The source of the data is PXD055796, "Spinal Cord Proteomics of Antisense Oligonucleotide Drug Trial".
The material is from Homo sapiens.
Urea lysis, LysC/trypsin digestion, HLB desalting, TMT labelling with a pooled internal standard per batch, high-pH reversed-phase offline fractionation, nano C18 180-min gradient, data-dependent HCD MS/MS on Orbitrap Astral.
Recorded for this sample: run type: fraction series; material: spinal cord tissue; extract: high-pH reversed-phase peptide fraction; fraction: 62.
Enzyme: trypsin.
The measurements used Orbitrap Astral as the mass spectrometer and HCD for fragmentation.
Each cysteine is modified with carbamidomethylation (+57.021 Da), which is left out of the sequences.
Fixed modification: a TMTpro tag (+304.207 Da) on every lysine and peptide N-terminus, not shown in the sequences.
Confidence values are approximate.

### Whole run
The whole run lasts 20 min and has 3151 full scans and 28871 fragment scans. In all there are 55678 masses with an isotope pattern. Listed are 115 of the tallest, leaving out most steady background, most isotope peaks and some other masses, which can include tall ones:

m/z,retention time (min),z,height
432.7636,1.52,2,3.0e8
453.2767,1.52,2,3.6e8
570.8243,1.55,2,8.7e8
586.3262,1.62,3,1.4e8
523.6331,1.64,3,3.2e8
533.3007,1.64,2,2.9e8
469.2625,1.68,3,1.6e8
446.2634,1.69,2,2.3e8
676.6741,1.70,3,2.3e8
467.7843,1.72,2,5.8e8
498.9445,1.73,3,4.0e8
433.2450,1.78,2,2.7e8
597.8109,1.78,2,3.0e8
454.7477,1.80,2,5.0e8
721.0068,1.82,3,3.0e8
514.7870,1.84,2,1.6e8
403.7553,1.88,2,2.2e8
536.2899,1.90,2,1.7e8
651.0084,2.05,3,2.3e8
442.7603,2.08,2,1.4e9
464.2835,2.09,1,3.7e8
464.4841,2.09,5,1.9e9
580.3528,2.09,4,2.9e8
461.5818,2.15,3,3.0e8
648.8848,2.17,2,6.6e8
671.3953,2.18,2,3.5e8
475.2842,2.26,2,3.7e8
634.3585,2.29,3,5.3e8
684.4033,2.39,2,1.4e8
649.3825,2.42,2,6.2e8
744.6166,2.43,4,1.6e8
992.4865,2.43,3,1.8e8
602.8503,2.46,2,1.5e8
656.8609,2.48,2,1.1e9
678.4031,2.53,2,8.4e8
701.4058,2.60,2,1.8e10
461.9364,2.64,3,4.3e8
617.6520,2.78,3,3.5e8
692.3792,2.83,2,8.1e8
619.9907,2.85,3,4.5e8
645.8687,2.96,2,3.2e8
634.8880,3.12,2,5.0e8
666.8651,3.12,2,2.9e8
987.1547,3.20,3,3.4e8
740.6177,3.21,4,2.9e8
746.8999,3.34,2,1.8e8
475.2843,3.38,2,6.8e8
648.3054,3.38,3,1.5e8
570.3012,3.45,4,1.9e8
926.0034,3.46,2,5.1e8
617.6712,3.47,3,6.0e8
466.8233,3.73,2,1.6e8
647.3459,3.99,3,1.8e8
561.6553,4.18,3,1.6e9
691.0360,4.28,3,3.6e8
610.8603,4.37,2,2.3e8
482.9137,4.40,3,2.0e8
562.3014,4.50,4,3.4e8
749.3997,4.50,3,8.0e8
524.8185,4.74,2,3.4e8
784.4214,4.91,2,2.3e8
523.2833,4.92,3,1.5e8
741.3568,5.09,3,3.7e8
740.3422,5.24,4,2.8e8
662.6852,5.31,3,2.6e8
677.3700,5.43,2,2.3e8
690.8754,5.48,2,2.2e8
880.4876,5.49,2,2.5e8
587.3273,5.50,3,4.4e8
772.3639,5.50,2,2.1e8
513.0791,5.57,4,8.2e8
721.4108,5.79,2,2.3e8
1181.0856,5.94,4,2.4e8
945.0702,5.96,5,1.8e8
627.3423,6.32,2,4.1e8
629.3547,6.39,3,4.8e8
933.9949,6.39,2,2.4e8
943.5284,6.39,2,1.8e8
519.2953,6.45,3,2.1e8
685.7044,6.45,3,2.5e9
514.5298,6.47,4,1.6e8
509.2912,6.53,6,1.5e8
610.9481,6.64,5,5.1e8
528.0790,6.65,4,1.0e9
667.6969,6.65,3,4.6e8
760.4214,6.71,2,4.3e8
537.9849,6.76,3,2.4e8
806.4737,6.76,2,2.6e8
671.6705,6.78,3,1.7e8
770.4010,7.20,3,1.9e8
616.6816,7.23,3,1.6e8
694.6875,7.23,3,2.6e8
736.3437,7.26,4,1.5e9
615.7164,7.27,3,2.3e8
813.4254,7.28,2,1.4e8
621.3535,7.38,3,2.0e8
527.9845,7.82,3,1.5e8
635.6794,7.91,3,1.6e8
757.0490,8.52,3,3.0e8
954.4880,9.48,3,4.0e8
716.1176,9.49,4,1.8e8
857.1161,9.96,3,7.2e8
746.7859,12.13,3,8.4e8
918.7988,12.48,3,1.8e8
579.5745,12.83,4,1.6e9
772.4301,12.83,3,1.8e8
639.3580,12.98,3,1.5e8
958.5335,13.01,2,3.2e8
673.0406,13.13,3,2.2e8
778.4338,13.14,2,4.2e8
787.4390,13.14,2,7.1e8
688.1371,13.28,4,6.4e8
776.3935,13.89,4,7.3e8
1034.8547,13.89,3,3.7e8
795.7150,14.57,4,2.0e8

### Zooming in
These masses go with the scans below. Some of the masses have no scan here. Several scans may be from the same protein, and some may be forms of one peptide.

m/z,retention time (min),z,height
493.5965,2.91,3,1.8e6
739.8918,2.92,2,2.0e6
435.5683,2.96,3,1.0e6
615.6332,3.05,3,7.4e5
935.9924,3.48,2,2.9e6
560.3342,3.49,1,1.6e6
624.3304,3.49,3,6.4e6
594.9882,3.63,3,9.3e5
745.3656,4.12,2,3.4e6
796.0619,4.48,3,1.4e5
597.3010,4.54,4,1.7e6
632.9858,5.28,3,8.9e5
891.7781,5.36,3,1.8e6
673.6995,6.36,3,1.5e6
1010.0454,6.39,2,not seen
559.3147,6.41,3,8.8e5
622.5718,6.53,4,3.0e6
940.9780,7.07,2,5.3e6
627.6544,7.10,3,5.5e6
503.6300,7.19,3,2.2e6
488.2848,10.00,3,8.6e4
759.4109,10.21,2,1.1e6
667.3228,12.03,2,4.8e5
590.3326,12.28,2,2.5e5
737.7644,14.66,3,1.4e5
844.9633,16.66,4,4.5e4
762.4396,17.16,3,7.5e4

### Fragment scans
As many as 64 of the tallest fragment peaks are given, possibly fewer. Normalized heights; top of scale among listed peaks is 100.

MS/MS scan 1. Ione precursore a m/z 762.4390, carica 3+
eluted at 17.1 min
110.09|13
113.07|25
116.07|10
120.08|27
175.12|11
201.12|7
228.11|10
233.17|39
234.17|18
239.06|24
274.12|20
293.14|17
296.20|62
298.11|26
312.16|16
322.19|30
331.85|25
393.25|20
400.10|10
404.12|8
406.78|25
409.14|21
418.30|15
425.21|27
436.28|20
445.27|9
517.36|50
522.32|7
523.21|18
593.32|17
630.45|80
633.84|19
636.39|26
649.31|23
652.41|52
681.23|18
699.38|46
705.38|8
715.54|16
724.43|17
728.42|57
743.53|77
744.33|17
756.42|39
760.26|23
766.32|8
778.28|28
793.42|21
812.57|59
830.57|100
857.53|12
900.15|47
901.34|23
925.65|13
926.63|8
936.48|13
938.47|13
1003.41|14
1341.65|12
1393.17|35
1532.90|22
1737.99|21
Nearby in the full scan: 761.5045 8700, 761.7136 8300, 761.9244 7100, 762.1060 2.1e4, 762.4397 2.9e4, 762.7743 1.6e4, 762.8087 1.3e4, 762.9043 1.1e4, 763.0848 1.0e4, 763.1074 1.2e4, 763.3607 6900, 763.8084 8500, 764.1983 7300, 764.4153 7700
Peaks accounted for: 830.57 = b5, 630.45 = b3, 743.53 = b4, 517.36 = b2, 756.42 = p-NH3^3+, 322.19 = y2, 120.08 = immonium F, 715.54 = a4, 418.30 = b1, 1341.65 = y10, 175.12 = y1
Call: LVLISIIYENNCLIFR via the M+1 peak, confident
Protein: Mitochondrial amidoxime reducing component 2 (MTARC2, Q969Z3)

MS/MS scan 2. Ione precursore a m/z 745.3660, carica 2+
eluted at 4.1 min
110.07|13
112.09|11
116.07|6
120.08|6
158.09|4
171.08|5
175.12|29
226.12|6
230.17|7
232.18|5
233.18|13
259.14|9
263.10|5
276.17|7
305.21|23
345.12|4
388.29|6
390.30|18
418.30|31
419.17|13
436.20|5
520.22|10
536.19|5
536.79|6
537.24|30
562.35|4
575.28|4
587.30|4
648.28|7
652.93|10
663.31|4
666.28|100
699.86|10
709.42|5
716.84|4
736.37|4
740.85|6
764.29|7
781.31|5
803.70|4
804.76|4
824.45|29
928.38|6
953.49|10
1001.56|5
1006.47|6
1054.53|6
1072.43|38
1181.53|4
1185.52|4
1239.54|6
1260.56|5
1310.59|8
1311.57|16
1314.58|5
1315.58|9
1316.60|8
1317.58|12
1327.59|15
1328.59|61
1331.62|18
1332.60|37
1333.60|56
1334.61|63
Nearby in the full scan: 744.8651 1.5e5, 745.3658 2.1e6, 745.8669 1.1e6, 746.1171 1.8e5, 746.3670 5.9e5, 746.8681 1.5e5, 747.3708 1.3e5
Peaks accounted for: 666.28 = y5, 1072.43 = y9, 418.30 = b1, 537.24 = y4, 824.45 = b5, 175.12 = y1, 305.21 = tag ion, 390.30 = a1, 419.17 = y3-NH3, 112.09 = immonium R-NH3, 953.49 = b6, 520.22 = y4-NH3, 259.14 = y2-NH3, 648.28 = y5-H2O, 276.17 = y2, 764.29 = y6-NH3, 120.08 = immonium F, 928.38 = y7, 1054.53 = b7, 709.42 = b4, 436.20 = y3, 263.10 = int(FD), 781.31 = y6, 158.09 = y1-NH3, 736.37 = p-H2O^2+, 562.35 = b3
Call: IGSFDETCTR, confident
Protein: 3-phosphoinositide-dependent protein kinase 1 (PDPK1, O15530) (or a close relative)

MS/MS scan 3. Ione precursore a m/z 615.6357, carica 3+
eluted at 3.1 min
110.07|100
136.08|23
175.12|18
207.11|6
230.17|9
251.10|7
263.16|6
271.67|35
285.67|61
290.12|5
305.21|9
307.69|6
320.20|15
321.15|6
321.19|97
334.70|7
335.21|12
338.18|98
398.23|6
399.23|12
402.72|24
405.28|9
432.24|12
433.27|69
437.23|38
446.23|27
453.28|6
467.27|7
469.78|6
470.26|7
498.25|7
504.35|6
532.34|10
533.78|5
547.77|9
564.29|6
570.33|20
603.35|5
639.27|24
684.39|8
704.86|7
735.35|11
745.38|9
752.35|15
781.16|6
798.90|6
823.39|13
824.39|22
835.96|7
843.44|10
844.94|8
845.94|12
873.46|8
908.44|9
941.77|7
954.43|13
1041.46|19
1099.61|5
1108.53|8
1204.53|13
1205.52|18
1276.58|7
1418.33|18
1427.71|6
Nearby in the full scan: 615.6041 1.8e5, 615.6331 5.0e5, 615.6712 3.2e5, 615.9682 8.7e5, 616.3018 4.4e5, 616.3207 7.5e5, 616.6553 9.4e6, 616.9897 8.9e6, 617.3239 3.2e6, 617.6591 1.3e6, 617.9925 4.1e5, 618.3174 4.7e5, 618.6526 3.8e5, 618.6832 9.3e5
Peaks accounted for: 110.07 = immonium H, 338.18 = y2, 321.19 = b3^2+, 433.27 = b1, 285.67 = b2^2+, 437.23 = b5-H2O^2+, 446.23 = b5^2+, 402.72 = b4^2+, 639.27 = y5, 136.08 = immonium Y, 570.33 = b2, 1041.46 = y9, 1205.52 = y10 isotope, 175.12 = y1, 752.35 = y6, 1204.53 = y10, 823.39 = y7, 954.43 = y8, 305.21 = tag ion, 405.28 = a1, 873.46 = b5-H2O, 251.10 = int(YS), 321.15 = y2-NH3, 290.12 = int(SMA)
Call: QHAYSMALGEDYR, confident
Protein: Synapsin-3 (SYN3, O14994)

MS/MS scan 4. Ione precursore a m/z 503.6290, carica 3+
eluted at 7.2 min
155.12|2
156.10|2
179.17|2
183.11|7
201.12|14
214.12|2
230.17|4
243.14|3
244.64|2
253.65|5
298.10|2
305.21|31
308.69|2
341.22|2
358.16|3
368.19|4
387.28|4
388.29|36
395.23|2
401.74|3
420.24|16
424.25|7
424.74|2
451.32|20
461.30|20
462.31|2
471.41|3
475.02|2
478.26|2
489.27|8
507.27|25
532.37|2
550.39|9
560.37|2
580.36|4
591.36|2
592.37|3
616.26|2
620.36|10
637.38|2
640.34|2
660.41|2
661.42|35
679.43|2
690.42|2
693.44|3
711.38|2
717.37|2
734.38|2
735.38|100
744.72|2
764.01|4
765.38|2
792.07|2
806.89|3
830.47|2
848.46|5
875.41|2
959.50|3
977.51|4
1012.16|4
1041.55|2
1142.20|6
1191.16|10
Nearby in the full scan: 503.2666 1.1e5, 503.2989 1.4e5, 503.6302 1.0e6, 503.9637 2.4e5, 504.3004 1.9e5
Peaks accounted for: 735.38 = b4, 661.42 = y3, 305.21 = tag ion, 507.27 = b2, 451.32 = y1, 420.24 = b1, 201.12 = int(SL), 620.36 = b3, 550.39 = y2, 489.27 = b2-H2O, 183.11 = int(SL-H2O), 848.46 = b5, 592.37 = a3, 959.50 = b6, 717.37 = b4-H2O, 532.37 = y2-H2O
Call: DSLDIE[Dehydrated]VK, probable
Protein: Endophilin-A1 (SH3GL2, Q99962) (or a close relative)

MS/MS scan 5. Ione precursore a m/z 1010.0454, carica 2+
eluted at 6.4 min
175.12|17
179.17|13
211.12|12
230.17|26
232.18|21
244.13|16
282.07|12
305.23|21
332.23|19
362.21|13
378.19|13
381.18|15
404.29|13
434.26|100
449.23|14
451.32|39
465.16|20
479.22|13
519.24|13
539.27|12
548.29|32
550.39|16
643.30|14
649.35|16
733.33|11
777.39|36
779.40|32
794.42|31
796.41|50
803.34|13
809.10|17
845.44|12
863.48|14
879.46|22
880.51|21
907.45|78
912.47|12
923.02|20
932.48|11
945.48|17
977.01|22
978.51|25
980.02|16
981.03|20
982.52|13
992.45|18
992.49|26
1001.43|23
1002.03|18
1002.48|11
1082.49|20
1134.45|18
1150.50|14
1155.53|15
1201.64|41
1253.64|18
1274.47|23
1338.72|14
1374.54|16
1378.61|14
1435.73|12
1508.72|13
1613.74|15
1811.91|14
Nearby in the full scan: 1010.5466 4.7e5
Peaks accounted for: 434.26 = b1, 796.41 = b4, 451.32 = y1, 779.40 = b4-NH3, 548.29 = b2, 879.46 = b5-H2O, 880.51 = y5, 1253.64 = b8, 550.39 = y2, 649.35 = b3, 863.48 = y5-NH3
Call: ENTFTIENESVK, confident
Protein: Elongator complex protein 2 (ELP2, Q6IA86)

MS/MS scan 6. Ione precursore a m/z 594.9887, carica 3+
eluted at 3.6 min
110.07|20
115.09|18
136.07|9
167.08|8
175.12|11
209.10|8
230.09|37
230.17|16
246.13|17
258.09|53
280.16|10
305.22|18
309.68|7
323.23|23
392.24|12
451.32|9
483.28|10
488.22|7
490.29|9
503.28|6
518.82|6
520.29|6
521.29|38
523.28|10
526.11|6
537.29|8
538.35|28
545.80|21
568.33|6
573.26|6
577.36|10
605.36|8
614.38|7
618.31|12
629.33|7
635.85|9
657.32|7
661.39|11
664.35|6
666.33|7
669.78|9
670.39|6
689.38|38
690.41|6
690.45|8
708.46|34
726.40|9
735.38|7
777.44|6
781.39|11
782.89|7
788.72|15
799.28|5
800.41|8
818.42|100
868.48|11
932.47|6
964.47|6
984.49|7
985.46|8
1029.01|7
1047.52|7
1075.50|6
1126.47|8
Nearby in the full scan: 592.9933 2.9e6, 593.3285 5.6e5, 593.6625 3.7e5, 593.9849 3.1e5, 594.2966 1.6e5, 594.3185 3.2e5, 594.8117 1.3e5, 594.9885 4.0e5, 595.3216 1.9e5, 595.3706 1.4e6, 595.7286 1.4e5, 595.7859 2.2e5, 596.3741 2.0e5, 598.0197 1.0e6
Peaks accounted for: 818.42 = b5, 689.38 = b4, 521.29 = b2, 708.46 = y4, 538.35 = y2, 305.22 = tag ion, 392.24 = b1, 868.48 = y5, 577.36 = y3-H2O, 483.28 = y6^2+, 451.32 = y1, 800.41 = b5-H2O, 690.45 = y4-H2O, 1075.50 = b7, 503.28 = b2-H2O
Call: SEPAEPCIGSK, confident
Protein: Nuclear receptor-binding factor 2 (NRBF2, Q96F24)

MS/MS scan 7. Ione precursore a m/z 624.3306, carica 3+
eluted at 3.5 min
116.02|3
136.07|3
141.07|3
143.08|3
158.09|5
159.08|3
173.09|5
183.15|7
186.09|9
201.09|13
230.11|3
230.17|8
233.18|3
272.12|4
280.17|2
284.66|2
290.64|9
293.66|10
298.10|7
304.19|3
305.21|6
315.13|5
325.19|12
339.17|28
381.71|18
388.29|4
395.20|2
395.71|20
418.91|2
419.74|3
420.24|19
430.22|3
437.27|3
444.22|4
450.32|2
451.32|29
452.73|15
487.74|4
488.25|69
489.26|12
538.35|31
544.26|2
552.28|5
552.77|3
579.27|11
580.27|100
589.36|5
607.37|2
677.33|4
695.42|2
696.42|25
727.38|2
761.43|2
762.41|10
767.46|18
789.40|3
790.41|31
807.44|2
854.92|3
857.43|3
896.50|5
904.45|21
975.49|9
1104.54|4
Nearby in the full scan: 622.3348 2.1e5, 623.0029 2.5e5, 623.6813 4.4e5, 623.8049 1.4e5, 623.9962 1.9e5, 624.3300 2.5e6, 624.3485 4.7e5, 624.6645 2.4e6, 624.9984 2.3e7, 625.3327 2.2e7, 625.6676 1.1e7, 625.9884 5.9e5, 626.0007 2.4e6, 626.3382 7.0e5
Peaks accounted for: 580.27 = b2, 790.41 = b4, 538.35 = y2, 451.32 = y1, 696.42 = y4, 904.45 = b5, 420.24 = b1, 767.46 = y5, 201.09 = int(AE), 325.19 = int(PLN), 762.41 = a4, 186.09 = int(NA), 975.49 = b6, 305.21 = tag ion, 552.28 = a2, 158.09 = int(NA-CO), 315.13 = int(NAE), 173.09 = int(AE-CO), 896.50 = y6, 272.12 = int(AEA), 677.33 = b3, 143.08 = int(AA), 159.08 = int(AS), 141.07 = int(AS-H2O), 230.11 = int(AAS), 304.19 = y3-H2O^2+, 607.37 = y3-H2O
Call: DCPLNAEAASSK, confident
Protein: AP-1 complex subunit beta-1 (AP1B1, Q10567)

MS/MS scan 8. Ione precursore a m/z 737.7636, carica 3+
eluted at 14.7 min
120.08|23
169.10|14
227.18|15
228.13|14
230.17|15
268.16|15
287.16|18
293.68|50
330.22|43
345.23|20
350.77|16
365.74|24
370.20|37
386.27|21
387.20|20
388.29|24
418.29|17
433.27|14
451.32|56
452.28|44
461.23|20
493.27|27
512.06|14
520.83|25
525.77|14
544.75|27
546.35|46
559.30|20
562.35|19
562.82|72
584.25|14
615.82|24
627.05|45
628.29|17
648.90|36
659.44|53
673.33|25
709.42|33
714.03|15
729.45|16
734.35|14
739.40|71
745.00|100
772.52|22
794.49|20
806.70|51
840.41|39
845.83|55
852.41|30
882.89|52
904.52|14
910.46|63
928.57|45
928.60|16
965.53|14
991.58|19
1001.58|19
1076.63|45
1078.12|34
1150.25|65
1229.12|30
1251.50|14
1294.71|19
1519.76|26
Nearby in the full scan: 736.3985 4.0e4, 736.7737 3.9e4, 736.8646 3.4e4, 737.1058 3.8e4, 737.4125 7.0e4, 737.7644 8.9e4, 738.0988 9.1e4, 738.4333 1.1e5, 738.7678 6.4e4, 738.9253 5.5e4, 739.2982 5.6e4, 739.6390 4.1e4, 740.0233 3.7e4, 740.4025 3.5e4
Peaks accounted for: 739.40 = y3, 451.32 = y1, 659.44 = b3, 546.35 = b2, 370.20 = y3^2+, 772.52 = b4, 1001.58 = b6-H2O, 562.35 = y2-NH3, 433.27 = b1
Call: QLILSCLLNICQK, confident
Protein: HEAT repeat-containing protein 1 (HEATR1, Q9H583)

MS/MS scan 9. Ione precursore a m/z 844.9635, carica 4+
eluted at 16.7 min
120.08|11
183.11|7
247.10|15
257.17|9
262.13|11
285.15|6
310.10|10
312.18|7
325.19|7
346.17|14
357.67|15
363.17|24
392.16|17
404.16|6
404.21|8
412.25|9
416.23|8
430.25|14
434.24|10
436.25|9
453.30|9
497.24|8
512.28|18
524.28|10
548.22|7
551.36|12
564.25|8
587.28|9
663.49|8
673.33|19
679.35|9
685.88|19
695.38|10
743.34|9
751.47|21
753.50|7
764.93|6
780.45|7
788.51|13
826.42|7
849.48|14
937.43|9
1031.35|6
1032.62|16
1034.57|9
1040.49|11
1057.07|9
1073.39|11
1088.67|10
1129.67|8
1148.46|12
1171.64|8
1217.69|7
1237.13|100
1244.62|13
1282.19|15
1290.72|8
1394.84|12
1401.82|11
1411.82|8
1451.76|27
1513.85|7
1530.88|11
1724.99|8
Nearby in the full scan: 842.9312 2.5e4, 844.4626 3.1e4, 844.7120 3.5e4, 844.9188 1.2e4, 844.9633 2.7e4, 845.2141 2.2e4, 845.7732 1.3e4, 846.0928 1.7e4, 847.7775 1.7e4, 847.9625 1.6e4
Peaks accounted for: 436.25 = b1, 1034.57 = y19-NH3^2+, 679.35 = b3, 1129.67 = y10, 312.18 = y2, 780.45 = y7, 764.93 = y14^2+
Call: MNEEQIAAVCLAVLQALSVLHAQGVIHR via the M+2 peak, unlikely
Protein: Serine/threonine-protein kinase PAK 4 (PAK4, O96013), if the peptide is right

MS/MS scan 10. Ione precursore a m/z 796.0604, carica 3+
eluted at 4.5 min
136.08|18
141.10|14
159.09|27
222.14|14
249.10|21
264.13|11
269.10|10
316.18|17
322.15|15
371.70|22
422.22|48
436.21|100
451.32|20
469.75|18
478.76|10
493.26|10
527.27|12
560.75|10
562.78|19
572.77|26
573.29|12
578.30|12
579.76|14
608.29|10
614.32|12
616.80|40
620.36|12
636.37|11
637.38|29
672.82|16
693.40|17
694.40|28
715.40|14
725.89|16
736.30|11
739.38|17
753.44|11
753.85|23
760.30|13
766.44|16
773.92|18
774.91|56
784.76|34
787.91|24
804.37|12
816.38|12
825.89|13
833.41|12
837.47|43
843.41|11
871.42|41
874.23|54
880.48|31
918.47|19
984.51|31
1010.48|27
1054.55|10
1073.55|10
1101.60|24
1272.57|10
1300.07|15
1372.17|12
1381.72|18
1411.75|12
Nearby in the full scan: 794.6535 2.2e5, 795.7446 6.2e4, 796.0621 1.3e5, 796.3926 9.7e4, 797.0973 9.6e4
Peaks accounted for: 436.21 = b5^2+, 871.42 = b5, 880.48 = y5, 984.51 = b6, 637.38 = y3, 694.40 = y4, 159.09 = immonium W, 572.77 = b7^2+, 753.85 = b10^2+, 371.70 = b4^2+, 451.32 = y1, 136.08 = immonium Y, 614.32 = b3, 620.36 = y3-NH3, 608.29 = b8^2+
Call: HGDQEICAQYWGEGK, confident
Protein: Receptor-type tyrosine-protein phosphatase C (PTPRC, P08575)

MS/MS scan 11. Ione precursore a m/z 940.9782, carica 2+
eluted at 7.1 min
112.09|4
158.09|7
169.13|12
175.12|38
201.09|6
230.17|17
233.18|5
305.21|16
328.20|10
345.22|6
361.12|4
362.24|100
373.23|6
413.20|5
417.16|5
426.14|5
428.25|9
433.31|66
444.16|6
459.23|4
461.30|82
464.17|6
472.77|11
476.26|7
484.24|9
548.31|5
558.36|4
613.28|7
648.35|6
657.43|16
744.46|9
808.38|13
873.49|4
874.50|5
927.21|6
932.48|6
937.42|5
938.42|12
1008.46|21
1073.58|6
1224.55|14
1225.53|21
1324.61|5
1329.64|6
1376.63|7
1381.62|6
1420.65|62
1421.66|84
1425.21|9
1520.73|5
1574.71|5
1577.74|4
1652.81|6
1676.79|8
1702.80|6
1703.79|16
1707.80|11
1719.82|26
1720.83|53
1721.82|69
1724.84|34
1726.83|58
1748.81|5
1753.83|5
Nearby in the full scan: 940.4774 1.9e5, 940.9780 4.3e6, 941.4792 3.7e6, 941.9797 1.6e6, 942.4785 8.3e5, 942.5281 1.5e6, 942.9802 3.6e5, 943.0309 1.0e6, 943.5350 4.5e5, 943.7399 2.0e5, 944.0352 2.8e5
Peaks accounted for: 362.24 = b1, 1421.66 = y13 isotope, 461.30 = b2, 433.31 = a2, 1420.65 = y13, 175.12 = y1, 1008.46 = y9, 657.43 = b4, 305.21 = tag ion, 1224.55 = y11, 808.38 = y7, 328.20 = y3-NH3, 744.46 = b5, 484.24 = int(PVSEA), 476.26 = y4, 158.09 = y1-NH3, 613.28 = int(PVSEAE), 345.22 = y3, 648.35 = y6, 1073.58 = b8, 201.09 = int(EA), 417.16 = int(SEAE), 413.20 = int(PVSE), 937.42 = y8, 361.12 = int(AEC), 459.23 = y4-NH3, 112.09 = immonium R-NH3, 558.36 = b3, 873.49 = b6
Call: GVPVSEAECTAMGLR, confident
Protein: Mitochondrial amidoxime reducing component 2 (MTARC2, Q969Z3) (or a close relative)

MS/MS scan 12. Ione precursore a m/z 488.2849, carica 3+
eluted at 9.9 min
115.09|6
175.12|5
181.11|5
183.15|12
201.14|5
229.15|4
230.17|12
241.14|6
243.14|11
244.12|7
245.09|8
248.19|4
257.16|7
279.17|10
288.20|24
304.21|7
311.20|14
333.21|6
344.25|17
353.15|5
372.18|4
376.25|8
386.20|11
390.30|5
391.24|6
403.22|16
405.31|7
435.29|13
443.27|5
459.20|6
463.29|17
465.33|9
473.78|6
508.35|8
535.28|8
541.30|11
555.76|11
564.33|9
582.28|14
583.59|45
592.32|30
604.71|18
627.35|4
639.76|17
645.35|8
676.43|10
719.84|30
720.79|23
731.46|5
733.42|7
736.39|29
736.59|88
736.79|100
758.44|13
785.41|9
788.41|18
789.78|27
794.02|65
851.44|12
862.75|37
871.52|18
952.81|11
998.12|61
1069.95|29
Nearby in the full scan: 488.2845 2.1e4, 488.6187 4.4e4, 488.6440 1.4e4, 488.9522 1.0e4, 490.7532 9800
Peaks accounted for: none made
Call: unidentified

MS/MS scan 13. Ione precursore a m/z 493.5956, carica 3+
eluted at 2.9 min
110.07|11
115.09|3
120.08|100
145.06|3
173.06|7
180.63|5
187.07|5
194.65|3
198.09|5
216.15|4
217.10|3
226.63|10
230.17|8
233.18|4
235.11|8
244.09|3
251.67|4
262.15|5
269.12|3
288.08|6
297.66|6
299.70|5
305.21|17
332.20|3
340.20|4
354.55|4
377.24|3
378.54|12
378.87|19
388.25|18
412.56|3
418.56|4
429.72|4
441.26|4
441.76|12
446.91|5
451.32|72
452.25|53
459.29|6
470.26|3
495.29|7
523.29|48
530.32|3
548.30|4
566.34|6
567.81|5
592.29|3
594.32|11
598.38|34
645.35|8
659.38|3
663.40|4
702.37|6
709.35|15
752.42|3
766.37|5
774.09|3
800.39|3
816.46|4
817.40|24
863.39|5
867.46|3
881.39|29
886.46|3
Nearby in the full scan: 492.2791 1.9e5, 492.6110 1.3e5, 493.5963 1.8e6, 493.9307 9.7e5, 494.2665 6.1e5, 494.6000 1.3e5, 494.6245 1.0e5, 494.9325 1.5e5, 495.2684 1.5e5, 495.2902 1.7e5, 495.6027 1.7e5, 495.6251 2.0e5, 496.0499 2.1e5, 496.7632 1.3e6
Peaks accounted for: 120.08 = immonium F, 451.32 = y1, 452.25 = b1, 523.29 = b2, 598.38 = y2, 881.39 = b6, 305.21 = tag ion, 709.35 = b4, 594.32 = b3, 645.35 = b4-CH4SO, 173.06 = int(DG), 495.29 = a2, 459.29 = b2-CH4SO, 288.08 = int(DGD), 702.37 = b5-CH4SO, 187.07 = int(AD), 299.70 = y2^2+, 863.39 = b6-H2O, 766.37 = b5, 752.42 = y4-H2O, 530.32 = b3-CH4SO, 145.06 = int(DG-CO), 244.09 = int(ADG)
Call: M[Oxidation]AADGDFK, confident
Protein: Galectin-1 (LGALS1, P09382)

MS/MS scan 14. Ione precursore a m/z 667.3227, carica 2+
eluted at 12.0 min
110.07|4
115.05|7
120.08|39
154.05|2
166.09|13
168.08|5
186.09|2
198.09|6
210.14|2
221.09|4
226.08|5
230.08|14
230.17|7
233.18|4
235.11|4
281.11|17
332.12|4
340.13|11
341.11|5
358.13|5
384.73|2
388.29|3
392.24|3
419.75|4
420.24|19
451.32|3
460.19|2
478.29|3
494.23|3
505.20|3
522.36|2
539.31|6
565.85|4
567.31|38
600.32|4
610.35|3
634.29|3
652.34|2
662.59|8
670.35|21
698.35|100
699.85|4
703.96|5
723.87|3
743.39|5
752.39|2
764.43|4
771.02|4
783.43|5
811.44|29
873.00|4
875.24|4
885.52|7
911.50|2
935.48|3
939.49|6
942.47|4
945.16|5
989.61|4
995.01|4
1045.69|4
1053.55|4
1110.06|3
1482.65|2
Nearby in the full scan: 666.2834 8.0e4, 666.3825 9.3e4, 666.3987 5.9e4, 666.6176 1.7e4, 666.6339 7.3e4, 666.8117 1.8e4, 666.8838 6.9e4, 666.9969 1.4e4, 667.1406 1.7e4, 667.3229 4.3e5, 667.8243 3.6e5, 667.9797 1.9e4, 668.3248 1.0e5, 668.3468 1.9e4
Peaks accounted for: 698.35 = b3, 120.08 = immonium F, 567.31 = b2, 811.44 = b4, 670.35 = a3, 420.24 = b1, 281.11 = y2, 230.08 = int(GGD), 166.09 = y1, 115.05 = int(GG), 939.49 = b5, 539.31 = a2, 358.13 = int(QGGD), 783.43 = a4, 1053.55 = b7, 505.20 = y5-H2O, 392.24 = a1, 186.09 = int(QG), 911.50 = a5
Call: DFMIQGGDF, confident
Protein: Peptidyl-prolyl cis-trans isomerase B (PPIB, P23284) (or a close relative)

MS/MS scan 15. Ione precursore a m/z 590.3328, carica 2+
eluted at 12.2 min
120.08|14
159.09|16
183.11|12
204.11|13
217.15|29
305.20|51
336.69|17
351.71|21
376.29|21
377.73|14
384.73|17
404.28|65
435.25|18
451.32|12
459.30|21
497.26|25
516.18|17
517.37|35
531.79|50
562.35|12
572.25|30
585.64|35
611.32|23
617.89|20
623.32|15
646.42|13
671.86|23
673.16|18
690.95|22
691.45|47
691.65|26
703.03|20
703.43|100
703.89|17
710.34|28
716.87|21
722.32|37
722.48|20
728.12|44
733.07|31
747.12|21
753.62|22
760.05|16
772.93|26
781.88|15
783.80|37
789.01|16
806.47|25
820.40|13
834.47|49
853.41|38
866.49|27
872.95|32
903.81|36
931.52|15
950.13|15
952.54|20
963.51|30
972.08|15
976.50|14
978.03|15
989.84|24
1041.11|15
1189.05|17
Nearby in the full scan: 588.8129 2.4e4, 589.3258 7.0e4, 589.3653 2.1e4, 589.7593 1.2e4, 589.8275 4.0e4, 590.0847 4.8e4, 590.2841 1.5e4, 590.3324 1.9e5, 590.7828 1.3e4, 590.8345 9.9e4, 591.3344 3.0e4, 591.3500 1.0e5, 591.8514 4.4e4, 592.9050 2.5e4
Peaks accounted for: 703.43 = b4, 404.28 = b1, 834.47 = b5, 517.37 = b2, 963.51 = b6, 217.15 = y2, 806.47 = a5, 376.29 = a1, 646.42 = b3
Call: VLEGMEVV, confident
Protein: Peptidyl-prolyl cis-trans isomerase B (PPIB, P23284)

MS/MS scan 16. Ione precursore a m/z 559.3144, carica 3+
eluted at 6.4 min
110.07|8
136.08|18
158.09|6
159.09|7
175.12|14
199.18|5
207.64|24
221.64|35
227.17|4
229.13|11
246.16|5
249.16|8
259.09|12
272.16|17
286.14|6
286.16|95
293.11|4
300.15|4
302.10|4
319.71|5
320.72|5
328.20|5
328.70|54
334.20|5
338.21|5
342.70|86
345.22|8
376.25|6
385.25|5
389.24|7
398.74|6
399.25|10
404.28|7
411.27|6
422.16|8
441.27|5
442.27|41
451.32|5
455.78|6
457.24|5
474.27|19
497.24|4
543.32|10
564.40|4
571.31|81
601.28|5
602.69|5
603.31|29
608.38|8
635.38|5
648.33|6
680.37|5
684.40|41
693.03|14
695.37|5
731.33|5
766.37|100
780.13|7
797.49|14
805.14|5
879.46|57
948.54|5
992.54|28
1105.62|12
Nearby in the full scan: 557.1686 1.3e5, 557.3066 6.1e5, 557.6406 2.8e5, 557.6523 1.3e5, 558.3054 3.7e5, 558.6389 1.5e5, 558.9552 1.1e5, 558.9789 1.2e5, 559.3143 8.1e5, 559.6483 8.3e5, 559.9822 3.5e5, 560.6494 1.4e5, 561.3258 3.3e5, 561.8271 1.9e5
Peaks accounted for: 766.37 = y6, 286.16 = b2^2+, 342.70 = b3^2+, 571.31 = b2, 879.46 = y7, 442.27 = b1, 684.40 = b3, 221.64 = b1^2+, 603.31 = y5, 992.54 = y8, 474.27 = y4, 136.08 = immonium Y, 797.49 = b4, 175.12 = y1, 259.09 = int(EE), 1105.62 = y9, 229.13 = y2-NH3, 399.25 = b4^2+, 543.32 = a2, 345.22 = y3, 110.07 = immonium H, 422.16 = int(YEE), 455.78 = b5^2+, 158.09 = y1-NH3, 328.20 = y3-NH3, 246.16 = y2, 457.24 = y4-NH3, 227.17 = int(LL), 293.11 = int(YE), 300.15 = int(EVA)
Call: HELLIYEEVAR, confident
Protein: MAGUK p55 subfamily member 2 (MPP2, Q14168)

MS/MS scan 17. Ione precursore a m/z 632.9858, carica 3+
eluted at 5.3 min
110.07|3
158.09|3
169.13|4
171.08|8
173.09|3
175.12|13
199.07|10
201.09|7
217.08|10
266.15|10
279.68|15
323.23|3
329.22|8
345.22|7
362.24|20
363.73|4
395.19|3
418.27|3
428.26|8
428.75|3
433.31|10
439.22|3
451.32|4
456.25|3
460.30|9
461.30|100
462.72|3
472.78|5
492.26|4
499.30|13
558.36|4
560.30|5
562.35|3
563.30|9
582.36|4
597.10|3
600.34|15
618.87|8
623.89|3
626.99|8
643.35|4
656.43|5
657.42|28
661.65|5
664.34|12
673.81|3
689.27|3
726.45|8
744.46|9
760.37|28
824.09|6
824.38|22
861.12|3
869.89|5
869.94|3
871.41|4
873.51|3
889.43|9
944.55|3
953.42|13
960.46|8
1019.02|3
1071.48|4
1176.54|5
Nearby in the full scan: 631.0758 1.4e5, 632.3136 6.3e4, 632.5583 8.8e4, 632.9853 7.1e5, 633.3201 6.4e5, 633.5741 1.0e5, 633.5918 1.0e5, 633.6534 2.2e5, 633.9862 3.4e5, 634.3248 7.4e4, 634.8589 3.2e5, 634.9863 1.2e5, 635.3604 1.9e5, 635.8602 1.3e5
Relative to scan 11, this peptide measures about 15.99 Da heavier. Shared peaks include that scan's b1, b2, b3, b4, b5, b6, y1 and y3. Shifted by that mass: that scan's y4 to 492.26, y6 to 664.34, y7 to 824.38, y8 to 953.42.
Peaks accounted for: 461.30 = b2, 657.42 = b4, 760.37 = y7-CH4SO, 824.38 = y7, 362.24 = b1, 600.34 = y6-CH4SO, 175.12 = y1, 499.30 = y5-CH4SO, 953.42 = y8, 664.34 = y6, 217.08 = int(SE), 199.07 = int(SE-H2O), 433.31 = a2, 563.30 = y5, 744.46 = b5, 726.45 = b5-H2O, 626.99 = p-H2O^3+, 428.26 = y4-CH4SO, 960.46 = y9-CH4SO, 345.22 = y3, 201.09 = int(EA), 1176.54 = y11-CH4SO, 558.36 = b3, 492.26 = y4, 173.09 = int(TA), 944.55 = b7, 873.51 = b6, 158.09 = y1-NH3
Call: GVPVSEAECTAM[Oxidation]GLR, confident
Protein: Mitochondrial amidoxime reducing component 2 (MTARC2, Q969Z3) (or a close relative)

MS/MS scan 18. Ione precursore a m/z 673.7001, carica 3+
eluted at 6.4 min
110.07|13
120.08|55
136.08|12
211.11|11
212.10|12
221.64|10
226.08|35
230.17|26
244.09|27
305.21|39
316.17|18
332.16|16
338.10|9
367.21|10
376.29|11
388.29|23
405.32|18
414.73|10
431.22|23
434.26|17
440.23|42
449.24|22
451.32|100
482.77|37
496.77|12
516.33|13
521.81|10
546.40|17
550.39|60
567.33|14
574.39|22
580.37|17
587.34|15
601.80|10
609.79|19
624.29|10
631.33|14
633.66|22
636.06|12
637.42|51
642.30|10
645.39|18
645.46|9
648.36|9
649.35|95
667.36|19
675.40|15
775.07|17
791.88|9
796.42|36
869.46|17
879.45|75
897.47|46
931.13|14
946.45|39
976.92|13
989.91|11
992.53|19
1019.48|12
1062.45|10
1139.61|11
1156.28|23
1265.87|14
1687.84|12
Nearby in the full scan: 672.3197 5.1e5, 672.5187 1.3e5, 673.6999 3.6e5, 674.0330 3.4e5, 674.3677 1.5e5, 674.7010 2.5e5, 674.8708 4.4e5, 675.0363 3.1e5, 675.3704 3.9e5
Same neutral mass as scan 5, at another charge and at about the same time. The peaks in common include that scan's b1, b3, b4, y1 and y2.
Peaks accounted for: 451.32 = y1, 649.35 = b3, 879.45 = b5-H2O, 550.39 = y2, 120.08 = immonium F, 637.42 = y3, 897.47 = b5, 796.42 = b4, 226.08 = int(EN-H2O), 244.09 = int(EN), 992.53 = b6-H2O, 434.26 = b1, 631.33 = b3-H2O, 496.77 = y6-NH3^2+, 1139.61 = b7
Call: ENTFTIENESVK, confident
Protein: Elongator complex protein 2 (ELP2, Q6IA86)

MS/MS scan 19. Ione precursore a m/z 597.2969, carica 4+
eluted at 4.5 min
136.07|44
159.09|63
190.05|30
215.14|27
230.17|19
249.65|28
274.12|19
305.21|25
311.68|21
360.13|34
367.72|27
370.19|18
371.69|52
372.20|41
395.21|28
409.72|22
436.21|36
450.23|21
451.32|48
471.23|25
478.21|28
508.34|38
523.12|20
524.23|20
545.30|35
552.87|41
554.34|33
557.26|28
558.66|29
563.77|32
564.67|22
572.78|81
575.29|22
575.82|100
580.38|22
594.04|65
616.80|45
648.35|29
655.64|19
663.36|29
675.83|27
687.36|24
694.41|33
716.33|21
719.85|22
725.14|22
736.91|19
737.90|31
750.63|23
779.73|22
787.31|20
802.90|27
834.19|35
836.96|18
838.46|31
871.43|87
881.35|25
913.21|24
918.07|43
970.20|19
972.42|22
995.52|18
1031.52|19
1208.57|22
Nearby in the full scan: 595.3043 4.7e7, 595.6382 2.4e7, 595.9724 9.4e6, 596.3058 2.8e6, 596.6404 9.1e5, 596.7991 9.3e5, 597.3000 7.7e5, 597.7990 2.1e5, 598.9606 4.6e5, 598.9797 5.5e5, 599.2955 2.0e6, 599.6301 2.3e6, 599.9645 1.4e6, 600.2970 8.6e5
Same neutral mass as scan 10, at another charge and at about the same time. The peaks in common include that scan's b4^2+, b5, b5^2+, b7^2+, y1 and y4.
Peaks accounted for: 871.43 = b5, 572.78 = b7^2+, 159.09 = immonium W, 371.69 = b4^2+, 451.32 = y1, 136.07 = immonium Y, 508.34 = y2, 436.21 = b5^2+, 360.13 = int(CAQ), 694.41 = y4, 563.77 = b7-H2O^2+, 478.21 = int(QYW), 305.21 = tag ion
Call: HGDQEICAQYWGEGK, probable
Protein: Receptor-type tyrosine-protein phosphatase C (PTPRC, P08575)

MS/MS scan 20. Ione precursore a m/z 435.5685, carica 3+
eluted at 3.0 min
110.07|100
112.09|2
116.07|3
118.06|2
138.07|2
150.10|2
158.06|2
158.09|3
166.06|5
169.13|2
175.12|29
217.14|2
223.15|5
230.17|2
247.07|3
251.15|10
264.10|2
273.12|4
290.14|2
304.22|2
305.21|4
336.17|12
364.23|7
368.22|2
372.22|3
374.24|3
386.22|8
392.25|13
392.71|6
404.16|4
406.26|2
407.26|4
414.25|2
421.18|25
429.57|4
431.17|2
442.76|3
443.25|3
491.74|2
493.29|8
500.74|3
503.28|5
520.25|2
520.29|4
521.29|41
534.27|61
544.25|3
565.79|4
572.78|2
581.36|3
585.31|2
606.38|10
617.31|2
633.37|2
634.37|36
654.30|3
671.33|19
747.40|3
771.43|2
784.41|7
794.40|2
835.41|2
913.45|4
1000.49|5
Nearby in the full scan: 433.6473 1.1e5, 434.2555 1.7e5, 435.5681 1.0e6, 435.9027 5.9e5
Peaks accounted for: 110.07 = immonium H, 534.27 = y4, 521.29 = b2, 634.37 = b3, 175.12 = y1, 421.18 = y3, 671.33 = y5, 392.25 = b1, 336.17 = y5^2+, 606.38 = a3, 251.15 = int(LH), 493.29 = a2, 386.22 = b4^2+, 364.23 = int(LHL), 784.41 = y6, 392.71 = y6^2+, 223.15 = int(LH-CO), 503.28 = b2-H2O, 404.16 = y3-NH3, 565.79 = b7^2+, 913.45 = y7, 429.57 = p-H2O^3+, 273.12 = y2-NH3, 305.21 = tag ion, 654.30 = y5-NH3, 158.09 = y1-NH3, 442.76 = b5^2+, 247.07 = int(MD), 290.14 = y2, 112.09 = immonium R-NH3, 771.43 = b4
Call: SELHLMDR, confident
Protein: Leucine-rich PPR motif-containing protein, mitochondrial (LRPPRC, P42704)

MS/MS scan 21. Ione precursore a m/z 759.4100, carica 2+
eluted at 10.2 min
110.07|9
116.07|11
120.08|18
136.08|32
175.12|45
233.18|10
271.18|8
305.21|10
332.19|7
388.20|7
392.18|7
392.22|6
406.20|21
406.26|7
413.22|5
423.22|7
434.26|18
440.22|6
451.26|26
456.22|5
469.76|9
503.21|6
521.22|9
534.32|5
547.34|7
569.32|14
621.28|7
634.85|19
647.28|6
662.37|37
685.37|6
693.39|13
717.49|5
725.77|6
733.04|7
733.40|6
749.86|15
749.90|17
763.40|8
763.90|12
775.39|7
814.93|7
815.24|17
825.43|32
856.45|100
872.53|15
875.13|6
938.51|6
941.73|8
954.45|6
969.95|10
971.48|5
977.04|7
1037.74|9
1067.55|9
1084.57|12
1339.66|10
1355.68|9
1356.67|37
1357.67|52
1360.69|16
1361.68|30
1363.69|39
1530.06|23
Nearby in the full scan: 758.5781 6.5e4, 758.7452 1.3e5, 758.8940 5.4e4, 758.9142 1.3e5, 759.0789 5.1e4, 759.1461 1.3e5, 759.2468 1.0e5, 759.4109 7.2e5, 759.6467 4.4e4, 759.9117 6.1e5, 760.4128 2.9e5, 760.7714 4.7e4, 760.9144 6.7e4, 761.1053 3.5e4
Peaks accounted for: 856.45 = y6, 175.12 = y1, 662.37 = b3, 825.43 = b4, 136.08 = immonium Y, 451.26 = y3, 406.20 = int(YIQ[Deamidated]), 434.26 = b1, 693.39 = y5, 1084.57 = y8, 305.21 = tag ion, 521.22 = int(DYIQ[Deamidated]), 1067.55 = b6, 271.18 = y2-NH3, 406.26 = a1, 392.18 = int(IDY), 547.34 = b2, 938.51 = b5, 954.45 = y7-NH3, 971.48 = y7
Call: EIDYIQ[Deamidated]YLR, confident
Protein: Olfactomedin-like protein 1 (OLFML1, Q6UWY5)

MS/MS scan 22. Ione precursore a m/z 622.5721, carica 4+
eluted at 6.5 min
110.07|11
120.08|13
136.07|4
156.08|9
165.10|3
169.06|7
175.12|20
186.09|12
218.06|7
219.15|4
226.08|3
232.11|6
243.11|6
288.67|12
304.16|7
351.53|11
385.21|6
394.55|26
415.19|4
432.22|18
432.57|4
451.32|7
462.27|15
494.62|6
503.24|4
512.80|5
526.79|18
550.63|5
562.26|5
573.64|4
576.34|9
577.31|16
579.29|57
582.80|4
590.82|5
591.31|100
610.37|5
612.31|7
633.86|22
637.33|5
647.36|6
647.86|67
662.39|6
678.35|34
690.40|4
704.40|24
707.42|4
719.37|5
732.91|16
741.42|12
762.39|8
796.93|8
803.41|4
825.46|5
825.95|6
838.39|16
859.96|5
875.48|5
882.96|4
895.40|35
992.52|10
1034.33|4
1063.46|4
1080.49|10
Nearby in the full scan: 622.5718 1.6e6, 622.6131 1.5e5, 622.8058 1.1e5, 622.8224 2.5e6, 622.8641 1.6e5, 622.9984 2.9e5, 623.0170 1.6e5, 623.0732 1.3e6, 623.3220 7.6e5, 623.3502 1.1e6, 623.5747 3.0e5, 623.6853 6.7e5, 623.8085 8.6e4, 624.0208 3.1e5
Peaks accounted for: 591.31 = b7^2+, 647.86 = b8^2+, 579.29 = y4, 895.40 = y7, 678.35 = y5, 394.55 = b7^3+, 704.40 = b9^2+, 175.12 = y1, 432.22 = y3, 526.79 = b6^2+, 838.39 = y6, 732.91 = b10^2+, 462.27 = b5^2+, 120.08 = immonium F, 186.09 = int(GQ), 288.67 = b2^2+, 351.53 = b6^3+, 110.07 = immonium H, 1080.49 = y9, 576.34 = b2, 796.93 = b11^2+, 304.16 = y2, 218.06 = int(GC), 243.11 = int(GQG), 825.46 = b12^2+, 550.63 = b12^3+, 562.26 = y4-NH3, 719.37 = int(PLHEEL), 582.80 = b7-NH3^2+, 415.19 = y3-NH3, 503.24 = y8-H2O^2+, 1063.46 = y9-NH3
Call: RDPLHEELLGQGCVFQER, confident
Protein: Sarcosine dehydrogenase, mitochondrial (SARDH, Q9UL12)

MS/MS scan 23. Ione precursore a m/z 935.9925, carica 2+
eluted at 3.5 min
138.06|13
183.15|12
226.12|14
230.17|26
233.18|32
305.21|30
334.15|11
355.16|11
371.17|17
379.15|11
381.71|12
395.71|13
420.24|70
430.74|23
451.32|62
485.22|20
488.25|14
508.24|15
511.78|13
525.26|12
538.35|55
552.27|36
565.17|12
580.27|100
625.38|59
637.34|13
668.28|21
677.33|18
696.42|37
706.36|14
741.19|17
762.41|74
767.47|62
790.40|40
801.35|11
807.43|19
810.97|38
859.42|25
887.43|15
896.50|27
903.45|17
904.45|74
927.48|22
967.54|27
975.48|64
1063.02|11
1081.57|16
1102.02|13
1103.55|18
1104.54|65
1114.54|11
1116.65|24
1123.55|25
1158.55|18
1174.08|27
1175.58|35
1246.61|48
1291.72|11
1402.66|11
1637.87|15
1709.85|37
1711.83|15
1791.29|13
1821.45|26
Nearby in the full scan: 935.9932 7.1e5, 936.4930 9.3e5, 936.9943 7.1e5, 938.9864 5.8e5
Same neutral mass as scan 7, in a different charge state and at about the same time. Shared peaks include scan 7's b4, b5, b6, y1, y2, y4, y5 and y6.
Peaks accounted for: 580.27 = b2, 762.41 = a4, 904.45 = b5, 420.24 = b1, 1104.54 = b7, 975.48 = b6, 451.32 = y1, 767.47 = y5, 625.38 = y3, 538.35 = y2, 1246.61 = b9, 790.40 = b4, 696.42 = y4, 552.27 = a2, 1175.58 = b8, 305.21 = tag ion, 896.50 = y6, 967.54 = y7, 927.48 = p-NH3^2+, 485.22 = int(CPLN), 677.33 = b3, 1158.55 = b8-NH3, 371.17 = int(CPL), 1081.57 = y8, 887.43 = b5-NH3, 1291.72 = y10, 1402.66 = b11-H2O
Call: DCPLNAEAASSK, confident
Protein: AP-1 complex subunit beta-1 (AP1B1, Q10567)

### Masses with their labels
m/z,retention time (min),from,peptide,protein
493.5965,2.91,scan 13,M[Oxidation]AADGDFK,LGALS1
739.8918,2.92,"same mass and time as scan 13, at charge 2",M[Oxidation]AADGDFK,LGALS1
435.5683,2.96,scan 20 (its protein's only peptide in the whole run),SELHLMDR,LRPPRC (rests on one peptide)
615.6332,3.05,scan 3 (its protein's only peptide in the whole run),QHAYSMALGEDYR,SYN3 (rests on one peptide)
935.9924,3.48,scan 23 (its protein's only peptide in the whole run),DCPLNAEAASSK,AP1B1 (rests on one peptide)
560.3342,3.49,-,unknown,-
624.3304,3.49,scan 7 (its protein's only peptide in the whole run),DCPLNAEAASSK,AP1B1 (rests on one peptide)
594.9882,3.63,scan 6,SEPAEPCIGSK,NRBF2
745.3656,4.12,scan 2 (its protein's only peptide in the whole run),IGSFDETCTR,PDPK1 (or a close relative) (rests on one peptide)
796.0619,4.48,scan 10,HGDQEICAQYWGEGK,PTPRC
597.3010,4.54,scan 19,HGDQEICAQYWGEGK,PTPRC
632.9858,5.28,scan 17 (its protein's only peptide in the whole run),GVPVSEAECTAM[Oxidation]GLR,MTARC2 (or a close relative) (rests on one peptide)
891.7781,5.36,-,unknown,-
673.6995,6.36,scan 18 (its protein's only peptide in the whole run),ENTFTIENESVK,ELP2 (rests on one peptide)
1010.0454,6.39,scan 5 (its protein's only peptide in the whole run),ENTFTIENESVK,ELP2 (rests on one peptide)
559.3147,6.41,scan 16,HELLIYEEVAR,MPP2
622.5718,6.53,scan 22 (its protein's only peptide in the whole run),RDPLHEELLGQGCVFQER,SARDH (rests on one peptide)
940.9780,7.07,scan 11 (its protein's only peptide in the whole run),GVPVSEAECTAMGLR,MTARC2 (or a close relative) (rests on one peptide)
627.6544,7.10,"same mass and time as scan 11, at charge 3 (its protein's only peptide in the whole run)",GVPVSEAECTAMGLR,MTARC2 (or a close relative) (rests on one peptide)
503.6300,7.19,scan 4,DSLDIE[Dehydrated]VK,SH3GL2 (or a close relative)
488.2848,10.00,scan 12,unknown,-
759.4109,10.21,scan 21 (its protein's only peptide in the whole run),EIDYIQ[Deamidated]YLR,OLFML1 (rests on one peptide)
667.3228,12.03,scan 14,DFMIQGGDF,PPIB (or a close relative)
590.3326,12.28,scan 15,VLEGMEVV,PPIB
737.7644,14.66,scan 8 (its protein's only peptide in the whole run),QLILSCLLNICQK,HEATR1 (rests on one peptide)
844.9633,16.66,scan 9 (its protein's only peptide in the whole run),MNEEQIAAVCLAVLQALSVLHAQGVIHR via the M+2 peak (only a guess),"PAK4, if the peptide is right (rests on one peptide)"
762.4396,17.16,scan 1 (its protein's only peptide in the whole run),LVLISIIYENNCLIFR via the M+1 peak,MTARC2 (rests on one peptide)

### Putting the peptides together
- Scans 1, 11 and 17: 2 peptides of Mitochondrial amidoxime reducing component 2 (MTARC2, Q969Z3). These scans cover residues 70-84 and 111-126 of its 335 residues. 1 of the peptides could also come from a close relative.
- Scans 14 and 15: 2 peptides of Peptidyl-prolyl cis-trans isomerase B (PPIB, P23284). These scans cover residues 99-107 and 172-179 of its 216 residues. 1 of the peptides could also come from a close relative.